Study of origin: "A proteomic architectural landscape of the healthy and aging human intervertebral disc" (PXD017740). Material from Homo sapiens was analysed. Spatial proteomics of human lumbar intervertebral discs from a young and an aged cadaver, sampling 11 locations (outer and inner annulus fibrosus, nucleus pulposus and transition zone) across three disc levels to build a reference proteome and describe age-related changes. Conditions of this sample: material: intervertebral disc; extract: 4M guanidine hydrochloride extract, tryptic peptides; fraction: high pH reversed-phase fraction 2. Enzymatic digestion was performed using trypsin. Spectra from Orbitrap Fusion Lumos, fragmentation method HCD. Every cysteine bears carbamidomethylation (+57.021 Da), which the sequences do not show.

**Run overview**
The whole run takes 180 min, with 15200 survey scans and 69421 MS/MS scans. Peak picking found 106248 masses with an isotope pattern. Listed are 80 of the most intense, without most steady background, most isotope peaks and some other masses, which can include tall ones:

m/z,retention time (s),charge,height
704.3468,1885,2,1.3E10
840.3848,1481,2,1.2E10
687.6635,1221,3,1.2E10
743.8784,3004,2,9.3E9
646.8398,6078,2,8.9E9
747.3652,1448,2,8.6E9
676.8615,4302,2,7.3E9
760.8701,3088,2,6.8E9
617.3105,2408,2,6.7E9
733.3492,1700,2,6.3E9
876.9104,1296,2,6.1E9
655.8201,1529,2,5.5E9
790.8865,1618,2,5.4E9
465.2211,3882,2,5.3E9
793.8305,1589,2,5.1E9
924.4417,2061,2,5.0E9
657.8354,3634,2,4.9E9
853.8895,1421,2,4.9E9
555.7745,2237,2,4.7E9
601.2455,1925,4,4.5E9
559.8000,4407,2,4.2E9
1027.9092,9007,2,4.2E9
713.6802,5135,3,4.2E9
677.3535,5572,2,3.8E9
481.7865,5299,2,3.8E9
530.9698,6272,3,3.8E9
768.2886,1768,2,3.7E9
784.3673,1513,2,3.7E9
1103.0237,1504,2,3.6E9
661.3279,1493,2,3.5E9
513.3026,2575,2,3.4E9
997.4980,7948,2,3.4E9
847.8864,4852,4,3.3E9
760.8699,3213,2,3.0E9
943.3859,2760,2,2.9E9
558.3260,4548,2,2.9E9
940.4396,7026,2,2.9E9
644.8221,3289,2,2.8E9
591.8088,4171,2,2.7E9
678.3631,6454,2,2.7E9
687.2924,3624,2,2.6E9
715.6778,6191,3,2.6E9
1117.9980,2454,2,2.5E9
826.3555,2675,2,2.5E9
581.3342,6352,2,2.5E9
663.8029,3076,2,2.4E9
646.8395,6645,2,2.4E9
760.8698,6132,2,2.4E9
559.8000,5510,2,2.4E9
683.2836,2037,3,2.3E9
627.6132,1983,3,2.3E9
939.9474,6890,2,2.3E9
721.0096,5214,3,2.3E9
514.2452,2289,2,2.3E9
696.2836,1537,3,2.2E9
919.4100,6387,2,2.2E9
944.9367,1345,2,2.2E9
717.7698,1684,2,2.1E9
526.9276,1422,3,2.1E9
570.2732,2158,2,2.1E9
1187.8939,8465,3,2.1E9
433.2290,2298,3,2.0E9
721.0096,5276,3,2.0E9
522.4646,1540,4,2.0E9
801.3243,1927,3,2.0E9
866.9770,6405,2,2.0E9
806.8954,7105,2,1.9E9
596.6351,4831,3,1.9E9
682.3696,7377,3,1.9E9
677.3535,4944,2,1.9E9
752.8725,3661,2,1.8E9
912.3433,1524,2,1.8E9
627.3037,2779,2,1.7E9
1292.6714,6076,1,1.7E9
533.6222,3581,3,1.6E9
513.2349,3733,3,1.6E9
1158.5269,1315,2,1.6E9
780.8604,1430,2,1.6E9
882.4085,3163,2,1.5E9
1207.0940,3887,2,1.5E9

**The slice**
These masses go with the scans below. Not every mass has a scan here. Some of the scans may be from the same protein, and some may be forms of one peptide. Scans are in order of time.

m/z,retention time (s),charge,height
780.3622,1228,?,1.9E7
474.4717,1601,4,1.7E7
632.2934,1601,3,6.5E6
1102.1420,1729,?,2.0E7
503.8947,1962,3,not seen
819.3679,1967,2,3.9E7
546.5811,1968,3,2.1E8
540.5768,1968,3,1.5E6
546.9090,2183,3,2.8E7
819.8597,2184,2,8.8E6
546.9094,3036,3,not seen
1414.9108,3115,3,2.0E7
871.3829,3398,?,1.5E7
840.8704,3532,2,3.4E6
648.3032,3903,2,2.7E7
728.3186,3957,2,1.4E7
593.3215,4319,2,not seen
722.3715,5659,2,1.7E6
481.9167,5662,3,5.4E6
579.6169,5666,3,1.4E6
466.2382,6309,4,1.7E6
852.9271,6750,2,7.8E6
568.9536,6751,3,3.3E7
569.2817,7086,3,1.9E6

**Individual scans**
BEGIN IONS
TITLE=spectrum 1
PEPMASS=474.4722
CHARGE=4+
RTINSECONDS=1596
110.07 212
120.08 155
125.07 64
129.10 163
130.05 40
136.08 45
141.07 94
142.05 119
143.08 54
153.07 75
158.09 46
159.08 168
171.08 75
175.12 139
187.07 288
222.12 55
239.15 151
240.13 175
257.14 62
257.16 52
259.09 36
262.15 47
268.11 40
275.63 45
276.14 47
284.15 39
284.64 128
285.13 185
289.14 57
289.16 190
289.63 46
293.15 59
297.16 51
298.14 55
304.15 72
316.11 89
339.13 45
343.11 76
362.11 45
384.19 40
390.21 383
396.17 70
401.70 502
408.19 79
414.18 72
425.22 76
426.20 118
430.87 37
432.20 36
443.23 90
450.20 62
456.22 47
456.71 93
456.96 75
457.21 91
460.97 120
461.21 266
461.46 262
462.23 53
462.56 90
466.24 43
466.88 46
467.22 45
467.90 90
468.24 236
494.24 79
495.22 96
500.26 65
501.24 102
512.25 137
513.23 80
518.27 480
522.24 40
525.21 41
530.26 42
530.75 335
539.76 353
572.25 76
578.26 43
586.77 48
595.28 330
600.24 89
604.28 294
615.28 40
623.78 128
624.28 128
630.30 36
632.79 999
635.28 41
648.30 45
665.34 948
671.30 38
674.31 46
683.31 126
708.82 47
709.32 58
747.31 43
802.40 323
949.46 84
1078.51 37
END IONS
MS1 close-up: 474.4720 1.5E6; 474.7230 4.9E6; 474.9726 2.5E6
Fragment annotation:
175.12: y1
289.16: y3
390.21: y4
518.27: y5
665.34: y6
802.40: y7
401.70: y7^2
949.46: y8
1078.51: y9
539.76: y9^2
604.28: y10^2
632.79: y11^2
683.31: y12^2
257.16: b2
443.23: b4
530.26: b5
158.09: y1-NH3
500.26: y5-H2O
501.24: y5-NH3
648.30: y6-NH3
530.75: y9-H2O^2
595.28: y10-H2O^2
623.78: y11-H2O^2
674.31: y12-H2O^2
239.15: b2-H2O
240.13: b2-NH3
120.08: b2-H2O^2
425.22: b4-H2O
426.20: b4-NH3
512.25: b5-H2O
513.23: b5-NH3
671.30: b7-NH3
141.07: TG-H2O internal
159.08: TG internal
187.07: Q(deam)G internal
257.14: FH-CO internal
259.09: EE internal
276.14: FQ internal
285.13: FH internal
316.11: GEE internal
396.17: EFH-H2O internal
414.18: EFH internal
432.20: FHF internal
110.07: imm. H
624.28: y11-H2O^2 M+1
Top hit: QKQ(deam)GSTGEEFHFQTGGR
Match probability: 0.95
Protein: Fibroblast growth factor-binding protein 2 (FGFBP2, Q9BYJ0)

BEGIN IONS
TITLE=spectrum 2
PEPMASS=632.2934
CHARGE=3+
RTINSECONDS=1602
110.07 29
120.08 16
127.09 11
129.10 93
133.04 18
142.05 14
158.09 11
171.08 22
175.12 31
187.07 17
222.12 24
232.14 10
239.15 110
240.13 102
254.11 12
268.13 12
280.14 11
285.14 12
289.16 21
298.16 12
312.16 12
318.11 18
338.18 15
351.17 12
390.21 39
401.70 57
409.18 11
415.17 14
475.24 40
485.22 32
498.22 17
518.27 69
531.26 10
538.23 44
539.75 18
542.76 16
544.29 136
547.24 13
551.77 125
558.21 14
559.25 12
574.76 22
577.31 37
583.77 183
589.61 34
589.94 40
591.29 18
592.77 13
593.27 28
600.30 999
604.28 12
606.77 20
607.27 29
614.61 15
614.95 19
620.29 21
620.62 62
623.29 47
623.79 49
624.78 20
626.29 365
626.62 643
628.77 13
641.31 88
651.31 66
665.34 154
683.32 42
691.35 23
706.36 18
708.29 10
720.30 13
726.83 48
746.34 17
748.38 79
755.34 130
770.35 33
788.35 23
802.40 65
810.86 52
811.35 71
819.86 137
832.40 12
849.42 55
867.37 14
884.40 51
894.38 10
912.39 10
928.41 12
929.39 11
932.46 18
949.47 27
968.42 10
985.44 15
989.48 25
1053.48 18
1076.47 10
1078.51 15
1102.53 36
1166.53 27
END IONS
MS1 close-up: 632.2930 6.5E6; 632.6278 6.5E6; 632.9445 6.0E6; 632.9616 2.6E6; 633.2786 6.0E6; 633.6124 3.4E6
Same neutral mass as scan 1, in a different charge state and at about the same time. Recurring here: that scan's y6, y7, y7^2, y8, y9, y9^2, y10^2 and y12^2.
Fragment annotation:
175.12: y1
232.14: y2
289.16: y3
390.21: y4
518.27: y5
665.34: y6
802.40: y7
401.70: y7^2
949.47: y8
475.24: y8^2
1078.51: y9
539.75: y9^2
604.28: y10^2
683.32: y12^2
726.83: y13^2
755.34: y14^2
819.86: y15^2
589.61: y16^3
409.18: b8^2
547.24: b10^2
158.09: y1-NH3
623.79: y11-H2O^2
746.34: y14-H2O^2
810.86: y15-H2O^2
811.35: y15-NH3^2
239.15: b2-H2O
240.13: b2-NH3
120.08: b2-H2O^2
928.41: b9-H2O
929.39: b9-NH3
1076.47: b10-NH3
606.77: b11-H2O^2
607.27: b11-NH3^2
626.29: p-H2O^3
626.62: p-NH3^3
187.07: Q(deam)G internal
285.14: FH internal
110.07: imm. H
589.94: y16^3 M+1
Top hit: QKQ(deam)GSTGEEFHFQTGGR
Match probability: 0.99
Protein: Fibroblast growth factor-binding protein 2 (FGFBP2, Q9BYJ0)

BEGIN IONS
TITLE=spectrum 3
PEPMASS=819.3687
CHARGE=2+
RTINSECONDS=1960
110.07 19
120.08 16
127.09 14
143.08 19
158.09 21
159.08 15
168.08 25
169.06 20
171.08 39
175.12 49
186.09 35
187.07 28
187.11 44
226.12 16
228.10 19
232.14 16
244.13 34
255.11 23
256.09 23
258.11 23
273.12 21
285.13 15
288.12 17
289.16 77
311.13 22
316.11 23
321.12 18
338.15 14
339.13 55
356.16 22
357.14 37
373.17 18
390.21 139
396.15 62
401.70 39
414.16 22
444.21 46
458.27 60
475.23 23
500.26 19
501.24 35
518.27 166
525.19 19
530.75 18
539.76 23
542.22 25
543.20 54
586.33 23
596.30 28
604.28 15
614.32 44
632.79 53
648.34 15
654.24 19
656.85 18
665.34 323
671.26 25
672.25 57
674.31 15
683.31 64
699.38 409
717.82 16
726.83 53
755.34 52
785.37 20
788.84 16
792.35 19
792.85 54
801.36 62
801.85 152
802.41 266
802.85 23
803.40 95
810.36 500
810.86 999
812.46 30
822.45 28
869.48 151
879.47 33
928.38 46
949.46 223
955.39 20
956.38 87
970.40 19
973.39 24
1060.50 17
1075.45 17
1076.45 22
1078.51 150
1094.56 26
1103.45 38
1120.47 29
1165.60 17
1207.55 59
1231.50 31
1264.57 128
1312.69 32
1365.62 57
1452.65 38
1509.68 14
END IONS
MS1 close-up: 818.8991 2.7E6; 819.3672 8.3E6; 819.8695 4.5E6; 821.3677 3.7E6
Relative to scan 2, the neutral mass is about 257.14 Da lighter. Recurring here: that scan's y8, y8^2, y9, y9^2, y10^2, y12^2, y13^2 and y14^2.
Fragment annotation:
175.12: y1
232.14: y2
289.16: y3
390.21: y4
518.27: y5
665.34: y6
401.70: y7^2
949.46: y8
475.23: y8^2
1078.51: y9
539.76: y9^2
1207.55: y10
604.28: y10^2
1264.57: y11
632.79: y11^2
1365.62: y12
683.31: y12^2
1452.65: y13
726.83: y13^2
1509.68: y14
755.34: y14^2
186.09: b2
273.12: b3
973.39: b9
1120.47: b10
500.26: y5-H2O
501.24: y5-NH3
785.37: y7-NH3
1060.50: y9-H2O
530.75: y9-H2O^2
674.31: y12-H2O^2
717.82: y13-H2O^2
168.08: b2-H2O
169.06: b2-NH3
255.11: b3-H2O
256.09: b3-NH3
356.16: b4-H2O
357.14: b4-NH3
414.16: b5-NH3
542.22: b6-H2O
543.20: b6-NH3
671.26: b7-H2O
672.25: b7-NH3
955.39: b9-H2O
956.38: b9-NH3
1103.45: b10-NH3
1231.50: b11-NH3
158.09: a2
810.36: p-H2O^2
810.86: p-NH3^2
159.08: TG internal
187.07: GE internal
285.13: FH internal
288.12: TGE internal
316.11: GEE internal
110.07: imm. H
120.08: imm. F
Top hit: QGSTGEEFHFQTGGR
Match probability: 0.99
Protein: Fibroblast growth factor-binding protein 2 (FGFBP2, Q9BYJ0)

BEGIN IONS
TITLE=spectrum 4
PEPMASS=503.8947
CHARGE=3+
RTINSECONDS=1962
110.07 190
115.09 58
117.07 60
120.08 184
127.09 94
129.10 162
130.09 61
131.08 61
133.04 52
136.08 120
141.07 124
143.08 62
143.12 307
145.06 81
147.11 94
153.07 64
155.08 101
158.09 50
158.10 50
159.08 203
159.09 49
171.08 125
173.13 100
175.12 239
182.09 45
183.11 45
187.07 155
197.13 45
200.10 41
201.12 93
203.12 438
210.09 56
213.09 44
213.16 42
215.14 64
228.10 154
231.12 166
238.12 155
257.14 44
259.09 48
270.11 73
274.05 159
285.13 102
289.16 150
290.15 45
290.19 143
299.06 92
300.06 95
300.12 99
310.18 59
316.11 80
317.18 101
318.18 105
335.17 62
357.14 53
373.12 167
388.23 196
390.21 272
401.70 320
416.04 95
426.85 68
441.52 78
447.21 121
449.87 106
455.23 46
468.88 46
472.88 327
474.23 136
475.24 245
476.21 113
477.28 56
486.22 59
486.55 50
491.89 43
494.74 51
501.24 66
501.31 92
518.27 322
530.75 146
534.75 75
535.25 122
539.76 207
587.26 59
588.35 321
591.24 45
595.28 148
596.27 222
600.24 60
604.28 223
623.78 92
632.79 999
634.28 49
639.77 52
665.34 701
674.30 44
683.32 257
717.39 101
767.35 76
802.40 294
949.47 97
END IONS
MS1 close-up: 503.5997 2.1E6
Compared with scan 3, this peptide measures about 128.06 Da lighter. The peaks in common include that scan's y6, y7^2, y8, y8^2, y9^2, y10^2, y11^2 and y12^2. Moved by the same mass: scan 3's b3 to 145.06 (b2 here).
Fragment annotation:
175.12: y1
289.16: y3
390.21: y4
518.27: y5
665.34: y6
802.40: y7
401.70: y7^2
949.47: y8
475.24: y8^2
539.76: y9^2
604.28: y10^2
632.79: y11^2
683.32: y12^2
145.06: b2
639.77: b12^2
158.09: y1-NH3
501.24: y5-NH3
530.75: y9-H2O^2
595.28: y10-H2O^2
623.78: y11-H2O^2
674.30: y12-H2O^2
228.10: b3-H2O
117.07: a2
131.08: TG-CO internal
141.07: TG-H2O internal
159.08: TG internal
187.07: GE internal
257.14: FH-CO internal
259.09: EE internal
285.13: FH internal
316.11: GEE internal
110.07: imm. H
120.08: imm. F
Top hit: GSTGEEFHFQTGGR
Match probability: 0.99
Protein: Fibroblast growth factor-binding protein 2 (FGFBP2, Q9BYJ0)

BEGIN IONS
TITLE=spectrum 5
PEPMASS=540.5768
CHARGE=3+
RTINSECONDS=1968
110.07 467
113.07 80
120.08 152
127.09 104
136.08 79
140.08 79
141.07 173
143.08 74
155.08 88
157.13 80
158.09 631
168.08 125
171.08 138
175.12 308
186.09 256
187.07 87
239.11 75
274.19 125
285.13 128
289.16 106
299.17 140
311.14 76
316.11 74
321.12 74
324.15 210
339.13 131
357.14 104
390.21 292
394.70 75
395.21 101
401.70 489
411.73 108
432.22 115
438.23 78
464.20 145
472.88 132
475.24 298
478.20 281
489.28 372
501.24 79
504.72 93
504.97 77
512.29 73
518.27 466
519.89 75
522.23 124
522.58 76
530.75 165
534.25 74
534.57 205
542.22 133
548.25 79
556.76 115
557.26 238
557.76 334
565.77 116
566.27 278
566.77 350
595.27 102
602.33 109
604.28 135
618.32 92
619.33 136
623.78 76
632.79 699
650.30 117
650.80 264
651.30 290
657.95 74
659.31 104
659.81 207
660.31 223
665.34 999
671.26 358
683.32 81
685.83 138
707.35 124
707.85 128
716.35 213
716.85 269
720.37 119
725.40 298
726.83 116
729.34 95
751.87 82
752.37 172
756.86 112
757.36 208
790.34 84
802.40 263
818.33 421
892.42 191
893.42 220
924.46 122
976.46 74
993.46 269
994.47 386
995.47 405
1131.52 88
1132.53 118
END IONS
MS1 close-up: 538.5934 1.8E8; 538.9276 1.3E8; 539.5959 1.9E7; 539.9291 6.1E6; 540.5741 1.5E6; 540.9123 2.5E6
Fragment annotation:
175.12: y1
289.16: y3
390.21: y4
518.27: y5
665.34: y6
802.40: y7
401.70: y7^2
475.24: y8^2
604.28: y10^2
632.79: y11^2
683.32: y12^2
186.09: b2
542.22: b6
671.26: b7
818.33: b8
478.20: b9^2
501.24: y5-NH3
530.75: y9-H2O^2
595.27: y10-H2O^2
623.78: y11-H2O^2
168.08: b2-H2O
339.13: b4-NH3
158.09: a2
790.34: a8
534.57: p-H2O^3
143.08: S(-h2o)T-CO internal
171.08: S(-h2o)T internal
187.07: GE internal
285.13: FH internal
316.11: GEE internal
357.14: S(-h2o)TGE internal
110.07: imm. H
120.08: imm. F
Top hit: QGS(-h2o)TGEEFHFQTGGR
Match probability: 0.45
Also possible: QGSTGEE(-h2o)FHFQTGGR, 0.30; QGST(-h2o)GEEFHFQTGGR, 0.10
The site of the modification is ambiguous.
Protein: Fibroblast growth factor-binding protein 2 (FGFBP2, Q9BYJ0)

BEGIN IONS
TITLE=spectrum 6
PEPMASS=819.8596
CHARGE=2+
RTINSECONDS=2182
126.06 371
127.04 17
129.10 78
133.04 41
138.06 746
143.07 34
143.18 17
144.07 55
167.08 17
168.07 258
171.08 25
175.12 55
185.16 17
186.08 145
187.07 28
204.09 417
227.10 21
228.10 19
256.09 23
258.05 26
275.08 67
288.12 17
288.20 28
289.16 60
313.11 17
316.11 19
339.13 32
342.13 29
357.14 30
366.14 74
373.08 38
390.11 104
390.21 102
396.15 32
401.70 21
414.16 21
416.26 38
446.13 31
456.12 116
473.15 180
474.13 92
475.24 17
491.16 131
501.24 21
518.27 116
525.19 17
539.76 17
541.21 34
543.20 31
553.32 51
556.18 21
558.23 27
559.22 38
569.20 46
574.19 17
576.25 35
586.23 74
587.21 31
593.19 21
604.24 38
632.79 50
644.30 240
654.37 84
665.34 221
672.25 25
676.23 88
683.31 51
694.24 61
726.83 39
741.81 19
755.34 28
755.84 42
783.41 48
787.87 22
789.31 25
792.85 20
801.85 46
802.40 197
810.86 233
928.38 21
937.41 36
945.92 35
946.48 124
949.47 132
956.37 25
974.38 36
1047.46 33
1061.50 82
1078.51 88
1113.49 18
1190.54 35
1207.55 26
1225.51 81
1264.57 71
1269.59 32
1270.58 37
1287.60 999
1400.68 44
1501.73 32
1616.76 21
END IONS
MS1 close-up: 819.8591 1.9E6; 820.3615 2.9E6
Against scan 3, the neutral mass is about 0.98 Da heavier. The peaks in common include scan 3's y9, y9^2, y10, y11, y11^2, y12^2, y13^2 and y14^2. Moved by the same mass: scan 3's b2 to 187.07, b9 to 974.38.
Fragment annotation:
175.12: y1
289.16: y3
390.21: y4
518.27: y5
665.34: y6
802.40: y7
401.70: y7^2
949.47: y8
475.24: y8^2
1078.51: y9
539.76: y9^2
1207.55: y10
1264.57: y11
632.79: y11^2
683.31: y12^2
726.83: y13^2
755.34: y14^2
187.07: b2
974.38: b9
501.24: y5-NH3
256.09: b3-H2O
357.14: b4-H2O
414.16: b5-H2O
543.20: b6-H2O
672.25: b7-H2O
956.37: b9-H2O
810.86: p-H2O^2
288.12: TGE internal
316.11: GEE internal
755.84: y14^2 M+1
Top hit: Q(deam)GSTGEEFHFQTGGR
Match probability: 0.99
Protein: Fibroblast growth factor-binding protein 2 (FGFBP2, Q9BYJ0)

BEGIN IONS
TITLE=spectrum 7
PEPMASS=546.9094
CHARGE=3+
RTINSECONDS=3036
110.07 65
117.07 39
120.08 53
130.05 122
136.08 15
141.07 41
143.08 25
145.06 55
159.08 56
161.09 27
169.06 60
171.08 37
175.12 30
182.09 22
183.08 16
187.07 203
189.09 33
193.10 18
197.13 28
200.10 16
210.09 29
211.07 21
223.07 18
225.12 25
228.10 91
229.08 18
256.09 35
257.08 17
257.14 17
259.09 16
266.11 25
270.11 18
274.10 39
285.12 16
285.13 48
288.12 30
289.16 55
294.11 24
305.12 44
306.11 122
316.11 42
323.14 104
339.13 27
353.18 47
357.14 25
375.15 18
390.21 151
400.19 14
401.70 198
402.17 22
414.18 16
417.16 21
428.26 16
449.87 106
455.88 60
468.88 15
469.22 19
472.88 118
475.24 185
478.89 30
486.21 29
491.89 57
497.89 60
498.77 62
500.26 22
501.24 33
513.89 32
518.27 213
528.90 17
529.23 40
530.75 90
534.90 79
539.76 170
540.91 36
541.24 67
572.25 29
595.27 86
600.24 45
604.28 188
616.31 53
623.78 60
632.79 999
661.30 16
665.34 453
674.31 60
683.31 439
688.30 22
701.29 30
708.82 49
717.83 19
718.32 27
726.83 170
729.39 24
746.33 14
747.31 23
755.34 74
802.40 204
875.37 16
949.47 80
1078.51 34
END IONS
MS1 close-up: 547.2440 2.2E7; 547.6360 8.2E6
The same neutral mass as scan 6, in a different charge state, but 14 min later. Recurring here: that scan's y8, y8^2, y9, y9^2, y11^2, y12^2, y13^2 and y14^2.
Fragment annotation:
175.12: y1
289.16: y3
390.21: y4
518.27: y5
665.34: y6
802.40: y7
401.70: y7^2
949.47: y8
475.24: y8^2
1078.51: y9
539.76: y9^2
604.28: y10^2
632.79: y11^2
683.31: y12^2
455.88: y12^3
726.83: y13^2
755.34: y14^2
187.07: b2
274.10: b3
375.15: b4
500.26: y5-H2O
501.24: y5-NH3
530.75: y9-H2O^2
595.27: y10-H2O^2
623.78: y11-H2O^2
674.31: y12-H2O^2
717.83: y13-H2O^2
746.33: y14-H2O^2
169.06: b2-H2O
256.09: b3-H2O
257.08: b3-NH3
357.14: b4-H2O
159.08: a2
540.91: p-H2O^3
541.24: p-NH3^3
117.07: GS-CO internal
145.06: GS internal
161.09: ST-CO internal
171.08: ST-H2O internal
189.09: ST internal
257.14: FH-CO internal
259.09: EE internal
270.11: TGE-H2O internal
285.13: FH internal
288.12: TGE internal
316.11: GEE internal
414.18: EFH internal
417.16: TGEE internal
110.07: imm. H
120.08: imm. F
718.32: y13-H2O^2 M+1
Top hit: Q(deam)GSTGEEFHFQTGGR
Match probability: 0.99
Protein: Fibroblast growth factor-binding protein 2 (FGFBP2, Q9BYJ0)

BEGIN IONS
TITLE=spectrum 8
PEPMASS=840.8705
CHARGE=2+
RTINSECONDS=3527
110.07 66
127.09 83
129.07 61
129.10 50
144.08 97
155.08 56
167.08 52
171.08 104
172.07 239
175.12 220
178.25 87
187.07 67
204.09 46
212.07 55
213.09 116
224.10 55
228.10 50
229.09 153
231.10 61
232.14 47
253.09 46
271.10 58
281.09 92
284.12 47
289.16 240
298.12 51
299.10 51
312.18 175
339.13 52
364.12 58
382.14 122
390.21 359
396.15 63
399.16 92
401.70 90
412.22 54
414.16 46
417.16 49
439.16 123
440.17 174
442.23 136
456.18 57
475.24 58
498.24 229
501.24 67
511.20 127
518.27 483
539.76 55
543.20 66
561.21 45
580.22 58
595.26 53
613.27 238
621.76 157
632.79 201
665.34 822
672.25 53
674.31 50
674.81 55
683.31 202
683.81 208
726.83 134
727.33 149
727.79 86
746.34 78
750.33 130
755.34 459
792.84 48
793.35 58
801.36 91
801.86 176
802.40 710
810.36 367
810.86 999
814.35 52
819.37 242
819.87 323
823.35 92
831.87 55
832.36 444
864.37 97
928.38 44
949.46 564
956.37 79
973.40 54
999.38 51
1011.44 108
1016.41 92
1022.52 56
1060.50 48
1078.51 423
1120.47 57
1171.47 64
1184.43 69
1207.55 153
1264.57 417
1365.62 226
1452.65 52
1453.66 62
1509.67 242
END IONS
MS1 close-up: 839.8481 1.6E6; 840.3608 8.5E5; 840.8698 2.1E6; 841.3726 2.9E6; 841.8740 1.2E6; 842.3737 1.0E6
Relative to scan 3, this peptide measures about 43.00 Da heavier. Shared peaks include scan 3's y11, y11^2, y12, y12^2, y13, y13^2, y14 and y14^2. Moved by the same mass: that scan's b2 to 229.09, b9 to 1016.41.
Fragment annotation:
175.12: y1
232.14: y2
289.16: y3
390.21: y4
518.27: y5
665.34: y6
802.40: y7
401.70: y7^2
949.46: y8
475.24: y8^2
1078.51: y9
539.76: y9^2
1207.55: y10
1264.57: y11
632.79: y11^2
1365.62: y12
683.31: y12^2
1452.65: y13
726.83: y13^2
1509.67: y14
755.34: y14^2
172.07: b1
229.09: b2
1016.41: b9
501.24: y5-NH3
1060.50: y9-H2O
674.31: y12-H2O^2
746.34: y14-H2O^2
212.07: b2-NH3
298.12: b3-H2O
299.10: b3-NH3
399.16: b4-H2O
456.18: b5-H2O
999.38: b9-NH3
144.08: a1
831.87: p-H2O^2
832.36: p-NH3^2
187.07: GE internal
417.16: TGEE internal
110.07: imm. H
674.81: y12-H2O^2 M+1
683.81: y12^2 M+1
727.33: y13^2 M+1
1453.66: y13 M+1
Top hit: (carb)-QGSTGEEFHFQTGGR
Match probability: 0.80
Protein: Fibroblast growth factor-binding protein 2 (FGFBP2, Q9BYJ0), if the peptide is right

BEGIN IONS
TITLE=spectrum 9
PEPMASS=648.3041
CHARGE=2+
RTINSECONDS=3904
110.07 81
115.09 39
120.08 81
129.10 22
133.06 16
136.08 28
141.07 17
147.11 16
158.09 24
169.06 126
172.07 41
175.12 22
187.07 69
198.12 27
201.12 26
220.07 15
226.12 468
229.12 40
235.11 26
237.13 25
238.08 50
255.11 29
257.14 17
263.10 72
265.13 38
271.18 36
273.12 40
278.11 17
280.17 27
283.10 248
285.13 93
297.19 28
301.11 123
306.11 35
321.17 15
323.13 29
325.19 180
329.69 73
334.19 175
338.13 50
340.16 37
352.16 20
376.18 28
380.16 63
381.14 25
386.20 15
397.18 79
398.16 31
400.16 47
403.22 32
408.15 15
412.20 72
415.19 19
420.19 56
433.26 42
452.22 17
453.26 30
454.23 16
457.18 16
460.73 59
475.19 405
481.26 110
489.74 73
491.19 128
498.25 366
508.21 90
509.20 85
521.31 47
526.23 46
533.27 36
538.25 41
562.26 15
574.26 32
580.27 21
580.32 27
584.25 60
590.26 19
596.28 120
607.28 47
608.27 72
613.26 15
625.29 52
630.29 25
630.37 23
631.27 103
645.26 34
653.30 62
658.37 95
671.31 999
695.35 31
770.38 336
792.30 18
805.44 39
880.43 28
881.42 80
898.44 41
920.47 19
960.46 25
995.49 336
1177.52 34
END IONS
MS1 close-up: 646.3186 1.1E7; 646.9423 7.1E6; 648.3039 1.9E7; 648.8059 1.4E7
Fragment annotation:
338.13: y3
475.19: y4
574.26: y5
671.31: y6
770.38: y7
898.44: y8
995.49: y9
498.25: y9^2
187.07: b2
301.11: b3
398.16: b4
526.23: b5
625.29: b6
457.18: y4-H2O
653.30: y6-H2O
880.43: y8-H2O
881.42: y8-NH3
489.74: y9-NH3^2
169.06: b2-H2O
283.10: b3-H2O
380.16: b4-H2O
381.14: b4-NH3
508.21: b5-H2O
509.20: b5-NH3
607.28: b6-H2O
608.27: b6-NH3
273.12: a3
172.07: GN internal
198.12: PQ-CO internal
226.12: PQ internal
235.11: FD-CO internal
237.13: VH internal
257.14: HF-CO internal
263.10: FD internal
285.13: HF internal
325.19: PQV internal
334.19: PVH internal
340.16: NPQ internal
397.18: GNPQ internal
400.16: HFD internal
433.26: VPVH internal
481.26: PVHF internal
521.31: PQVPV internal
596.28: PVHFD internal
658.37: PQVPVH internal
110.07: imm. H
120.08: imm. F
Top hit: EGNPQVPVHFDG
Match probability: 0.99
Protein: Ribonuclease 4 (RNASE4, P34096)

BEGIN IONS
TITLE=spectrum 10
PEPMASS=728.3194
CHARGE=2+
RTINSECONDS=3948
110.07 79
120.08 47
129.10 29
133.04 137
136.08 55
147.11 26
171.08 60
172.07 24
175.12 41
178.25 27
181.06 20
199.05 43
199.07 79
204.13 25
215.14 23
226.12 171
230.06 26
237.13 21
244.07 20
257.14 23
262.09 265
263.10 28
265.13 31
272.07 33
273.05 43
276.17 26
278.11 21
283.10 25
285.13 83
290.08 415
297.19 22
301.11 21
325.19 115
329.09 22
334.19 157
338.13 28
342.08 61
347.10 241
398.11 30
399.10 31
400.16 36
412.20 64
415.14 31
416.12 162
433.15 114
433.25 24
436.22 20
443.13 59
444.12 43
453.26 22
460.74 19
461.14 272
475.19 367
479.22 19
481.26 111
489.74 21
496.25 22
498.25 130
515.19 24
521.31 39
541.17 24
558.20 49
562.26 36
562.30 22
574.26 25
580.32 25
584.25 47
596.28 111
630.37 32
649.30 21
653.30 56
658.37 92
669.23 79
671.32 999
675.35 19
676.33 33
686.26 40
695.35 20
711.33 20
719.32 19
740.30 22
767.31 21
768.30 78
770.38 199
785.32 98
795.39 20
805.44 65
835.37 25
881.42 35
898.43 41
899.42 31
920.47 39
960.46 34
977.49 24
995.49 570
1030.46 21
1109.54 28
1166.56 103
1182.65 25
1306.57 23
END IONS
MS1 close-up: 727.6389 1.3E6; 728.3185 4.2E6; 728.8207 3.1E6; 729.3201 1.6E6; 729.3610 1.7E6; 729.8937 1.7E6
Against scan 9, this peptide measures about 160.03 Da heavier. Recurring here: scan 9's y3, y4, y5, y6, y7, y9 and y9^2. Moved by the same mass: that scan's b2 to 347.10 (b3 here), b3 to 461.14 (b4 here), b4 to 558.20 (b5 here), b5 to 686.26 (b6 here), b6 to 785.32 (b7 here).
Fragment annotation:
338.13: y3
475.19: y4
574.26: y5
671.32: y6
770.38: y7
995.49: y9
498.25: y9^2
1109.54: y10
1166.56: y11
290.08: b2
347.10: b3
461.14: b4
558.20: b5
686.26: b6
785.32: b7
653.30: y6-H2O
881.42: y8-NH3
977.49: y9-H2O
489.74: y9-NH3^2
272.07: b2-H2O
329.09: b3-H2O
443.13: b4-H2O
444.12: b4-NH3
541.17: b5-NH3
669.23: b6-NH3
767.31: b7-H2O
768.30: b7-NH3
133.04: a1
262.09: a2
433.15: a4
719.32: p-H2O^2
172.07: GN internal
226.12: PQ internal
237.13: VH internal
257.14: HF-CO internal
263.10: FD internal
283.10: EGN-H2O internal
285.13: HF internal
301.11: EGN internal
325.19: PQV internal
334.19: PVH internal
400.16: HFD internal
433.25: VPVH internal
481.26: PVHF internal
521.31: PQVPV internal
596.28: PVHFD internal
658.37: PQVPVH internal
110.07: imm. H
120.08: imm. F
Top hit: CEGNPQVPVHFDG
Match probability: 0.99
Protein: Ribonuclease 4 (RNASE4, P34096)

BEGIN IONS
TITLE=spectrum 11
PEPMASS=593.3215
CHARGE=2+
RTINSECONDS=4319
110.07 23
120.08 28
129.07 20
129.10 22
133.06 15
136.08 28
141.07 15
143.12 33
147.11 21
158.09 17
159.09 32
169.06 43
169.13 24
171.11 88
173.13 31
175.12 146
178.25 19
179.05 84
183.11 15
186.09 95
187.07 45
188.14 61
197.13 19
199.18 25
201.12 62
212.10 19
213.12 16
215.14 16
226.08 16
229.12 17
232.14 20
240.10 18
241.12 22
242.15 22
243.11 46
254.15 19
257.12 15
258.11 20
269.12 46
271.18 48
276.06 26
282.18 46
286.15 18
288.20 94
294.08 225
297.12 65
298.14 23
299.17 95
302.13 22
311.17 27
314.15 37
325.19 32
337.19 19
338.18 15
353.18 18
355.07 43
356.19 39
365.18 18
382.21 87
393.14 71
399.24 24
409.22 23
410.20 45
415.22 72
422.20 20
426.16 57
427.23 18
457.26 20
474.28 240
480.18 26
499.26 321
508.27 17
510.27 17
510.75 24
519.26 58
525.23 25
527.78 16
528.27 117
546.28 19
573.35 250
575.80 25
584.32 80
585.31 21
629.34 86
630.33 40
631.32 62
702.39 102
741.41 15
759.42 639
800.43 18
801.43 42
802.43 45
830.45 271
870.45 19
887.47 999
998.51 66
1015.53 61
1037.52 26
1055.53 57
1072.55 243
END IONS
Fragment annotation:
175.12: y1
288.20: y2
474.28: y3
573.35: y4
702.39: y5
759.42: y6
830.45: y7
887.47: y8
1015.53: y9
508.27: y9^2
1072.55: y10
171.11: b2
299.17: b3
356.19: b4
427.23: b5
158.09: y1-NH3
457.26: y3-NH3
741.41: y6-H2O
870.45: y8-NH3
998.51: y9-NH3
499.26: y9-H2O^2
1055.53: y10-NH3
527.78: y10-H2O^2
528.27: y10-NH3^2
338.18: b4-H2O
409.22: b5-H2O
410.20: b5-NH3
143.12: a2
271.18: a3
399.24: a5
584.32: p-H2O^2
129.07: GA internal
169.06: GE-H2O internal
186.09: GQ internal
187.07: GE internal
201.12: EV-CO internal
229.12: EV internal
240.10: AGE-H2O internal
243.11: GQG internal
257.12: QGA internal
258.11: AGE internal
286.15: VW internal
314.15: GQGA internal
159.09: imm. W
Top hit: LGQGAGEVWLR
Match probability: 0.99
Protein: Fibroblast growth factor-binding protein 2 (FGFBP2, Q9BYJ0)

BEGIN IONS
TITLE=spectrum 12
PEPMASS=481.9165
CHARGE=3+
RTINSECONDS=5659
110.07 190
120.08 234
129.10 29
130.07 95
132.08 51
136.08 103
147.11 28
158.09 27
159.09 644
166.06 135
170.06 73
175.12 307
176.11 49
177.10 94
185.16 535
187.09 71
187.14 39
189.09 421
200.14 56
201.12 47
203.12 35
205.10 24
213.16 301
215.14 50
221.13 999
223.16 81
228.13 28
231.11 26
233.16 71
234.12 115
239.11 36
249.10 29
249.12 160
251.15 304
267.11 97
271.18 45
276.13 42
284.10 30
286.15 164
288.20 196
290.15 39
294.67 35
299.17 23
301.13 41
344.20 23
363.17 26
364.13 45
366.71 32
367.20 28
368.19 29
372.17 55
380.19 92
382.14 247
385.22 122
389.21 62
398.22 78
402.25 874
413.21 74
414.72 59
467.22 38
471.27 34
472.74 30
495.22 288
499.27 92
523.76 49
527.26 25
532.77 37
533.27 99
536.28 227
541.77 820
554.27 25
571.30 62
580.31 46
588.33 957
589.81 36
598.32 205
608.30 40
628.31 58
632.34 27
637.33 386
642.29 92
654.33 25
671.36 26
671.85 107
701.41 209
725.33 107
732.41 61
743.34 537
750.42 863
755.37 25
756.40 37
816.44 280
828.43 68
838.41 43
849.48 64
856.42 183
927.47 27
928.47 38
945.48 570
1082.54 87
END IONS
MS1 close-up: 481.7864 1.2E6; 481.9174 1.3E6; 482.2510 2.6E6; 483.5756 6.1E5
Fragment annotation:
175.12: y1
288.20: y2
402.25: y3
588.33: y4
294.67: y4^2
701.41: y5
816.44: y6
945.48: y7
1082.54: y8
541.77: y8^2
598.32: y9^2
671.85: y10^2
249.12: b2
499.27: b4
628.31: b5
743.34: b6
372.17: b6^2
856.42: b7
158.09: y1-NH3
271.18: y2-NH3
385.22: y3-NH3
571.30: y4-NH3
286.15: y4-NH3^2
927.47: y7-H2O
532.77: y8-H2O^2
589.81: y9-NH3^2
231.11: b2-H2O
344.20: b3-H2O
725.33: b6-H2O
363.17: b6-H2O^2
838.41: b7-H2O
221.13: a2
471.27: a4
828.43: a7
200.14: NI-CO internal
223.16: IH-CO internal
228.13: NI internal
239.11: HE-CO internal
249.10: HE-H2O internal
251.15: IH internal
267.11: HE internal
301.13: WN internal
364.13: HED-H2O internal
380.19: IHE internal
382.14: HED internal
398.22: FIH internal
495.22: IHED internal
527.26: FIHE internal
110.07: imm. H
120.08: imm. F
159.09: imm. W
Top hit: TFIHEDIWNIR
Match probability: 0.99
Protein: Ribonuclease 4 (RNASE4, P34096)

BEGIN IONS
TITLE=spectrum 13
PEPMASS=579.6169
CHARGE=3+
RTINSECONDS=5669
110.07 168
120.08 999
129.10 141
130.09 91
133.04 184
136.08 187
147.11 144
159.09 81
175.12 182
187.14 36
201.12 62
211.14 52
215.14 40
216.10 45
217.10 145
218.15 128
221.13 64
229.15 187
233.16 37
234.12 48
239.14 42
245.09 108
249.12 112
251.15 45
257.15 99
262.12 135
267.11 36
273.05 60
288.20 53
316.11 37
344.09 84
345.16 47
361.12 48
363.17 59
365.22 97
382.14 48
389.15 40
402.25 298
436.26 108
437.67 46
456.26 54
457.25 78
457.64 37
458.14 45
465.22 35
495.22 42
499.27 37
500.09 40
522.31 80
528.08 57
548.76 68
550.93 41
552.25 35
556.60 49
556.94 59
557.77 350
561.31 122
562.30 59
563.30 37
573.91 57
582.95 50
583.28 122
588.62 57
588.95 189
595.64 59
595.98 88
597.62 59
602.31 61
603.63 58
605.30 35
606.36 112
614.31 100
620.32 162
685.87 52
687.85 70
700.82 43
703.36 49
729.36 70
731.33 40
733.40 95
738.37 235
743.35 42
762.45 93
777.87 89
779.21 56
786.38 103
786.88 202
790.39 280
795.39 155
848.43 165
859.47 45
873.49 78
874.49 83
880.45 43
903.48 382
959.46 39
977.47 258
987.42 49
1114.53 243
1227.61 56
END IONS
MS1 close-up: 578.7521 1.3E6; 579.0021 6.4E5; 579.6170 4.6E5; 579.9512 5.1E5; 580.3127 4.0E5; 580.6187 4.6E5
Relative to scan 12, this peptide measures about 293.10 Da heavier. The peaks in common include that scan's y1, y2 and y3.
Fragment annotation:
175.12: y1
288.20: y2
402.25: y3
620.32: y4
733.40: y5
848.43: y6
977.47: y7
1114.53: y8
557.77: y8^2
1227.61: y9
614.31: y9^2
687.85: y10^2
738.37: y11^2
795.39: y12^2
262.12: b2
363.17: b3
602.31: y4-H2O
959.46: y7-H2O
548.76: y8-H2O^2
729.36: y11-H2O^2
786.38: y12-H2O^2
786.88: y12-NH3^2
245.09: b2-NH3
345.16: b3-H2O
605.30: b5-H2O
743.35: b6-NH3
987.42: b8-NH3
234.12: a2
216.10: NT internal
221.13: TF-CO internal
249.12: TF internal
251.15: IH internal
267.11: HE internal
382.14: HED internal
495.22: IHED internal
499.27: TFIH internal
110.07: imm. H
120.08: imm. F
159.09: imm. W
Top hit: FNTFIHEDIW(diox)NIR
Match probability: 0.90
Protein: Ribonuclease 4 (RNASE4, P34096)

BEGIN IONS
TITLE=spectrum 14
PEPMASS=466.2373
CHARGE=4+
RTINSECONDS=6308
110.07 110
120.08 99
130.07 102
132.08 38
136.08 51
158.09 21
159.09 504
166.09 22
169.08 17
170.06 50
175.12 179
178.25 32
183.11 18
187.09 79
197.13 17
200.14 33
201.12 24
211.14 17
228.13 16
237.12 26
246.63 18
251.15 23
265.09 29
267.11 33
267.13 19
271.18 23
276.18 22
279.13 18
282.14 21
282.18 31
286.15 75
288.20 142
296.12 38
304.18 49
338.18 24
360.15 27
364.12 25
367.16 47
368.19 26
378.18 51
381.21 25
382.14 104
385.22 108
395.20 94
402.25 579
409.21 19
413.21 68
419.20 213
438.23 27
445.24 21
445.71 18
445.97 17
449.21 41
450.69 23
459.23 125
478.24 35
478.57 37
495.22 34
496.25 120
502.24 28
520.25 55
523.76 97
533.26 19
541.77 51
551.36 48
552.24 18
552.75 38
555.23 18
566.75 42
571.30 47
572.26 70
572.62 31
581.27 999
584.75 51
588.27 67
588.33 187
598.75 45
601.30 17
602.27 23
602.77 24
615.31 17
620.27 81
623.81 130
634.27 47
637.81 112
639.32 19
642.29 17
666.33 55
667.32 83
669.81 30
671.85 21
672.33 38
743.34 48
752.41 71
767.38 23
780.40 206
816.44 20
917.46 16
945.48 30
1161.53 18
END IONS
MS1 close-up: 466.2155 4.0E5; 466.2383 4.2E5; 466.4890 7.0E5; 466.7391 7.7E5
Compared with scan 12, the neutral mass is about 418.19 Da heavier. The peaks in common include scan 12's y1, y2, y3, y4, y6, y7, y8^2 and y10^2. Moved by the same mass, divided by the ion's charge: that scan's b2 to 667.32 (b5 here), b4 to 917.46 (b7 here), b6 to 1161.53 (b9 here), b6^2 to 581.27 (b9^2 here).
Fragment annotation:
175.12: y1
288.20: y2
402.25: y3
588.33: y4
816.44: y6
945.48: y7
541.77: y8^2
671.85: y10^2
304.18: b2
419.20: b3
520.25: b4
667.32: b5
780.40: b6
917.46: b7
459.23: b7^2
523.76: b8^2
1161.53: b9
581.27: b9^2
637.81: b10^2
158.09: y1-NH3
271.18: y2-NH3
385.22: y3-NH3
571.30: y4-NH3
286.15: y4-NH3^2
533.26: y8-NH3^2
502.24: b4-H2O
572.26: b9-H2O^2
276.18: a2
639.32: a5
752.41: a6
200.14: NI-CO internal
228.13: NI internal
251.15: IH internal
267.11: HE internal
364.12: HED-H2O internal
382.14: HED internal
495.22: IHED internal
110.07: imm. H
120.08: imm. F
159.09: imm. W
Top hit: RFN(deam)TFIHEDIWNIR
Match probability: 0.99
Protein: Ribonuclease 4 (RNASE4, P34096)

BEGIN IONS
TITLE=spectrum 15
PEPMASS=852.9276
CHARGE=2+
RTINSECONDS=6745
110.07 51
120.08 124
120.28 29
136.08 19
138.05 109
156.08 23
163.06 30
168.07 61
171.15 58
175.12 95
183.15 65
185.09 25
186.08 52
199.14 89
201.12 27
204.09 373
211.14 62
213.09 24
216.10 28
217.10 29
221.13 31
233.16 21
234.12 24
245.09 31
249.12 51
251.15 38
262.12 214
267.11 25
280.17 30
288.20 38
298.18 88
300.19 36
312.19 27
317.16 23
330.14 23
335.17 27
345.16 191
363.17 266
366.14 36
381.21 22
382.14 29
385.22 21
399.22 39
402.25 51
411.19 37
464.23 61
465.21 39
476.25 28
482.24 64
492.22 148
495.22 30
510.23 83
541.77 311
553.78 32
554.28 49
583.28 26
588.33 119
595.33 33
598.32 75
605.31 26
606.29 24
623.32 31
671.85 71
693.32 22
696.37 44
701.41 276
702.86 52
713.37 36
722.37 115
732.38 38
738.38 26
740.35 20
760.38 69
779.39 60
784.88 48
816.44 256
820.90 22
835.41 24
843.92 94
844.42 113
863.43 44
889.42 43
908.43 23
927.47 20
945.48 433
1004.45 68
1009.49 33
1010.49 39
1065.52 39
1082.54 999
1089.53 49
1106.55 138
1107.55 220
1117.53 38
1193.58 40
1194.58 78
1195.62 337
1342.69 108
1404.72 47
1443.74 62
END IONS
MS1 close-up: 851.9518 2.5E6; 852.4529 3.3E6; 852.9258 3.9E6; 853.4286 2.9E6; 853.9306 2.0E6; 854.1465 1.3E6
Compared with scan 13, this peptide measures about 31.99 Da lighter. Shared peaks include scan 13's b2, b3, y1, y2 and y3. Moved by the same mass: that scan's y4 to 588.33, y5 to 701.41, y6 to 816.44, y7 to 945.48, y8 to 1082.54.
Fragment annotation:
175.12: y1
288.20: y2
402.25: y3
588.33: y4
701.41: y5
816.44: y6
945.48: y7
1082.54: y8
541.77: y8^2
1195.62: y9
598.32: y9^2
1342.69: y10
671.85: y10^2
1443.74: y11
722.37: y11^2
779.39: y12^2
262.12: b2
363.17: b3
510.23: b4
623.32: b5
760.38: b6
889.42: b7
1004.45: b8
1117.53: b9
385.22: y3-NH3
927.47: y7-H2O
1065.52: y8-NH3
713.37: y11-H2O^2
245.09: b2-NH3
345.16: b3-H2O
492.22: b4-H2O
605.31: b5-H2O
606.29: b5-NH3
234.12: a2
335.17: a3
482.24: a4
595.33: a5
732.38: a6
1089.53: a9
843.92: p-H2O^2
844.42: p-NH3^2
216.10: NT internal
221.13: TF-CO internal
249.12: TF internal
251.15: IH internal
267.11: HE internal
382.14: HED internal
476.25: NTFI internal
495.22: IHED internal
110.07: imm. H
120.08: imm. F
Top hit: FNTFIHEDIWNIR
Match probability: 0.99
Protein: Ribonuclease 4 (RNASE4, P34096)

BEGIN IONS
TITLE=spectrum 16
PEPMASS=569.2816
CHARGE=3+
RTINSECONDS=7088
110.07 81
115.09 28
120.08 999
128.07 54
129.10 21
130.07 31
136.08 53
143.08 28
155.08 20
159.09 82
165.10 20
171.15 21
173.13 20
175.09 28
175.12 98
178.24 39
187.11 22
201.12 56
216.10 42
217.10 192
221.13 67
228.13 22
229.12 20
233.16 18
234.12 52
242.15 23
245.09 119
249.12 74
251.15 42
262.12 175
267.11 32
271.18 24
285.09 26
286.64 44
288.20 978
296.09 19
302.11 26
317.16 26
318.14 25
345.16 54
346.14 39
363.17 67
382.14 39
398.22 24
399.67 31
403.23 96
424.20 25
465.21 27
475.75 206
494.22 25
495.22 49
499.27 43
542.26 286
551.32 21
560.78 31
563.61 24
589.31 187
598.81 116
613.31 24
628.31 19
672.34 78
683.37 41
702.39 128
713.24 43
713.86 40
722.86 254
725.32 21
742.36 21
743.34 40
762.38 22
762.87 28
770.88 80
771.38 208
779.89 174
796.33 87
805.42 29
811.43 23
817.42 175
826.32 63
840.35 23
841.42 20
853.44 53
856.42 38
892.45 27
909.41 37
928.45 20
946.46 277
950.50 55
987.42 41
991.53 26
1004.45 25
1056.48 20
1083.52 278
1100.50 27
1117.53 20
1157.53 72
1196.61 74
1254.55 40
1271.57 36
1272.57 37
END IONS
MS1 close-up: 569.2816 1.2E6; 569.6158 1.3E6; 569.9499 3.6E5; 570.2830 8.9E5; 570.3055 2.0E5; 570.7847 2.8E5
Compared with scan 15, the neutral mass is about 0.98 Da heavier. The peaks in common include scan 15's b2, b3, b8, b9, y1 and y2. Moved by the same mass: scan 15's y3 to 403.23, y4 to 589.31, y5 to 702.39, y6 to 817.42, y7 to 946.46.
Fragment annotation:
175.12: y1
288.20: y2
403.23: y3
589.31: y4
702.39: y5
817.42: y6
946.46: y7
1083.52: y8
542.26: y8^2
1196.61: y9
598.81: y9^2
672.34: y10^2
722.86: y11^2
779.89: y12^2
262.12: b2
363.17: b3
1004.45: b8
1117.53: b9
271.18: y2-NH3
286.64: y4-NH3^2
928.45: y7-H2O
713.86: y11-H2O^2
770.88: y12-H2O^2
771.38: y12-NH3^2
245.09: b2-NH3
345.16: b3-H2O
346.14: b3-NH3
987.42: b8-NH3
494.22: b8-NH3^2
1100.50: b9-NH3
234.12: a2
563.61: p-NH3^3
201.12: DI-CO internal
216.10: NT internal
221.13: TF-CO internal
229.12: DI internal
249.12: TF internal
251.15: IH internal
267.11: HE internal
302.11: WN(deam) internal
382.14: HED internal
398.22: FIH internal
495.22: IHED internal
499.27: TFIH internal
110.07: imm. H
120.08: imm. F
159.09: imm. W
Top hit: FNTFIHEDIWN(deam)IR
Match probability: 0.99
Protein: Ribonuclease 4 (RNASE4, P34096)

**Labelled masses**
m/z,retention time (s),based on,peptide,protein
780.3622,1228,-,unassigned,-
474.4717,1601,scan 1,QKQ(deam)GSTGEEFHFQTGGR,FGFBP2
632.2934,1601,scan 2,QKQ(deam)GSTGEEFHFQTGGR,FGFBP2
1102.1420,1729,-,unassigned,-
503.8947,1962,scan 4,GSTGEEFHFQTGGR,FGFBP2
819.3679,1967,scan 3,QGSTGEEFHFQTGGR,FGFBP2
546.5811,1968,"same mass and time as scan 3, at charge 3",QGSTGEEFHFQTGGR,FGFBP2
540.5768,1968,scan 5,QGS(-h2o)TGEEFHFQTGGR (site uncertain),FGFBP2
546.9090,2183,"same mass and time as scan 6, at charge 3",Q(deam)GSTGEEFHFQTGGR,FGFBP2
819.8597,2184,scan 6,Q(deam)GSTGEEFHFQTGGR,FGFBP2
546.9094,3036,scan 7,Q(deam)GSTGEEFHFQTGGR,FGFBP2
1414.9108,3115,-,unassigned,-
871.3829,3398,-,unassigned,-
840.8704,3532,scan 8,(carb)-QGSTGEEFHFQTGGR (uncertain),"FGFBP2, if the peptide is right"
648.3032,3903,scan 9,EGNPQVPVHFDG,RNASE4
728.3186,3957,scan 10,CEGNPQVPVHFDG,RNASE4
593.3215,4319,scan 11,LGQGAGEVWLR,FGFBP2
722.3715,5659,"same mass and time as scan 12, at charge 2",TFIHEDIWNIR,RNASE4
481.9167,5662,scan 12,TFIHEDIWNIR,RNASE4
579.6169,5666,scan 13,FNTFIHEDIW(diox)NIR,RNASE4
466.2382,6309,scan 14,RFN(deam)TFIHEDIWNIR,RNASE4
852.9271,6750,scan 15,FNTFIHEDIWNIR,RNASE4
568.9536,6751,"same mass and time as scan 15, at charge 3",FNTFIHEDIWNIR,RNASE4
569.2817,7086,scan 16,FNTFIHEDIWN(deam)IR,RNASE4

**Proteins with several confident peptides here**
- Scans 1, 2, 3, 4, 5, 6, 7 and 11: 4 peptides of Fibroblast growth factor-binding protein 2 (FGFBP2, Q9BYJ0). These scans cover residues 24-40 and 50-60 of its 223 residues. Scan 8 may belong here too.
- Scans 9, 10, 12, 13, 14, 15 and 16: 5 peptides of Ribonuclease 4 (RNASE4, P34096). These scans cover residues 69-82 and 135-147 of its 147 residues.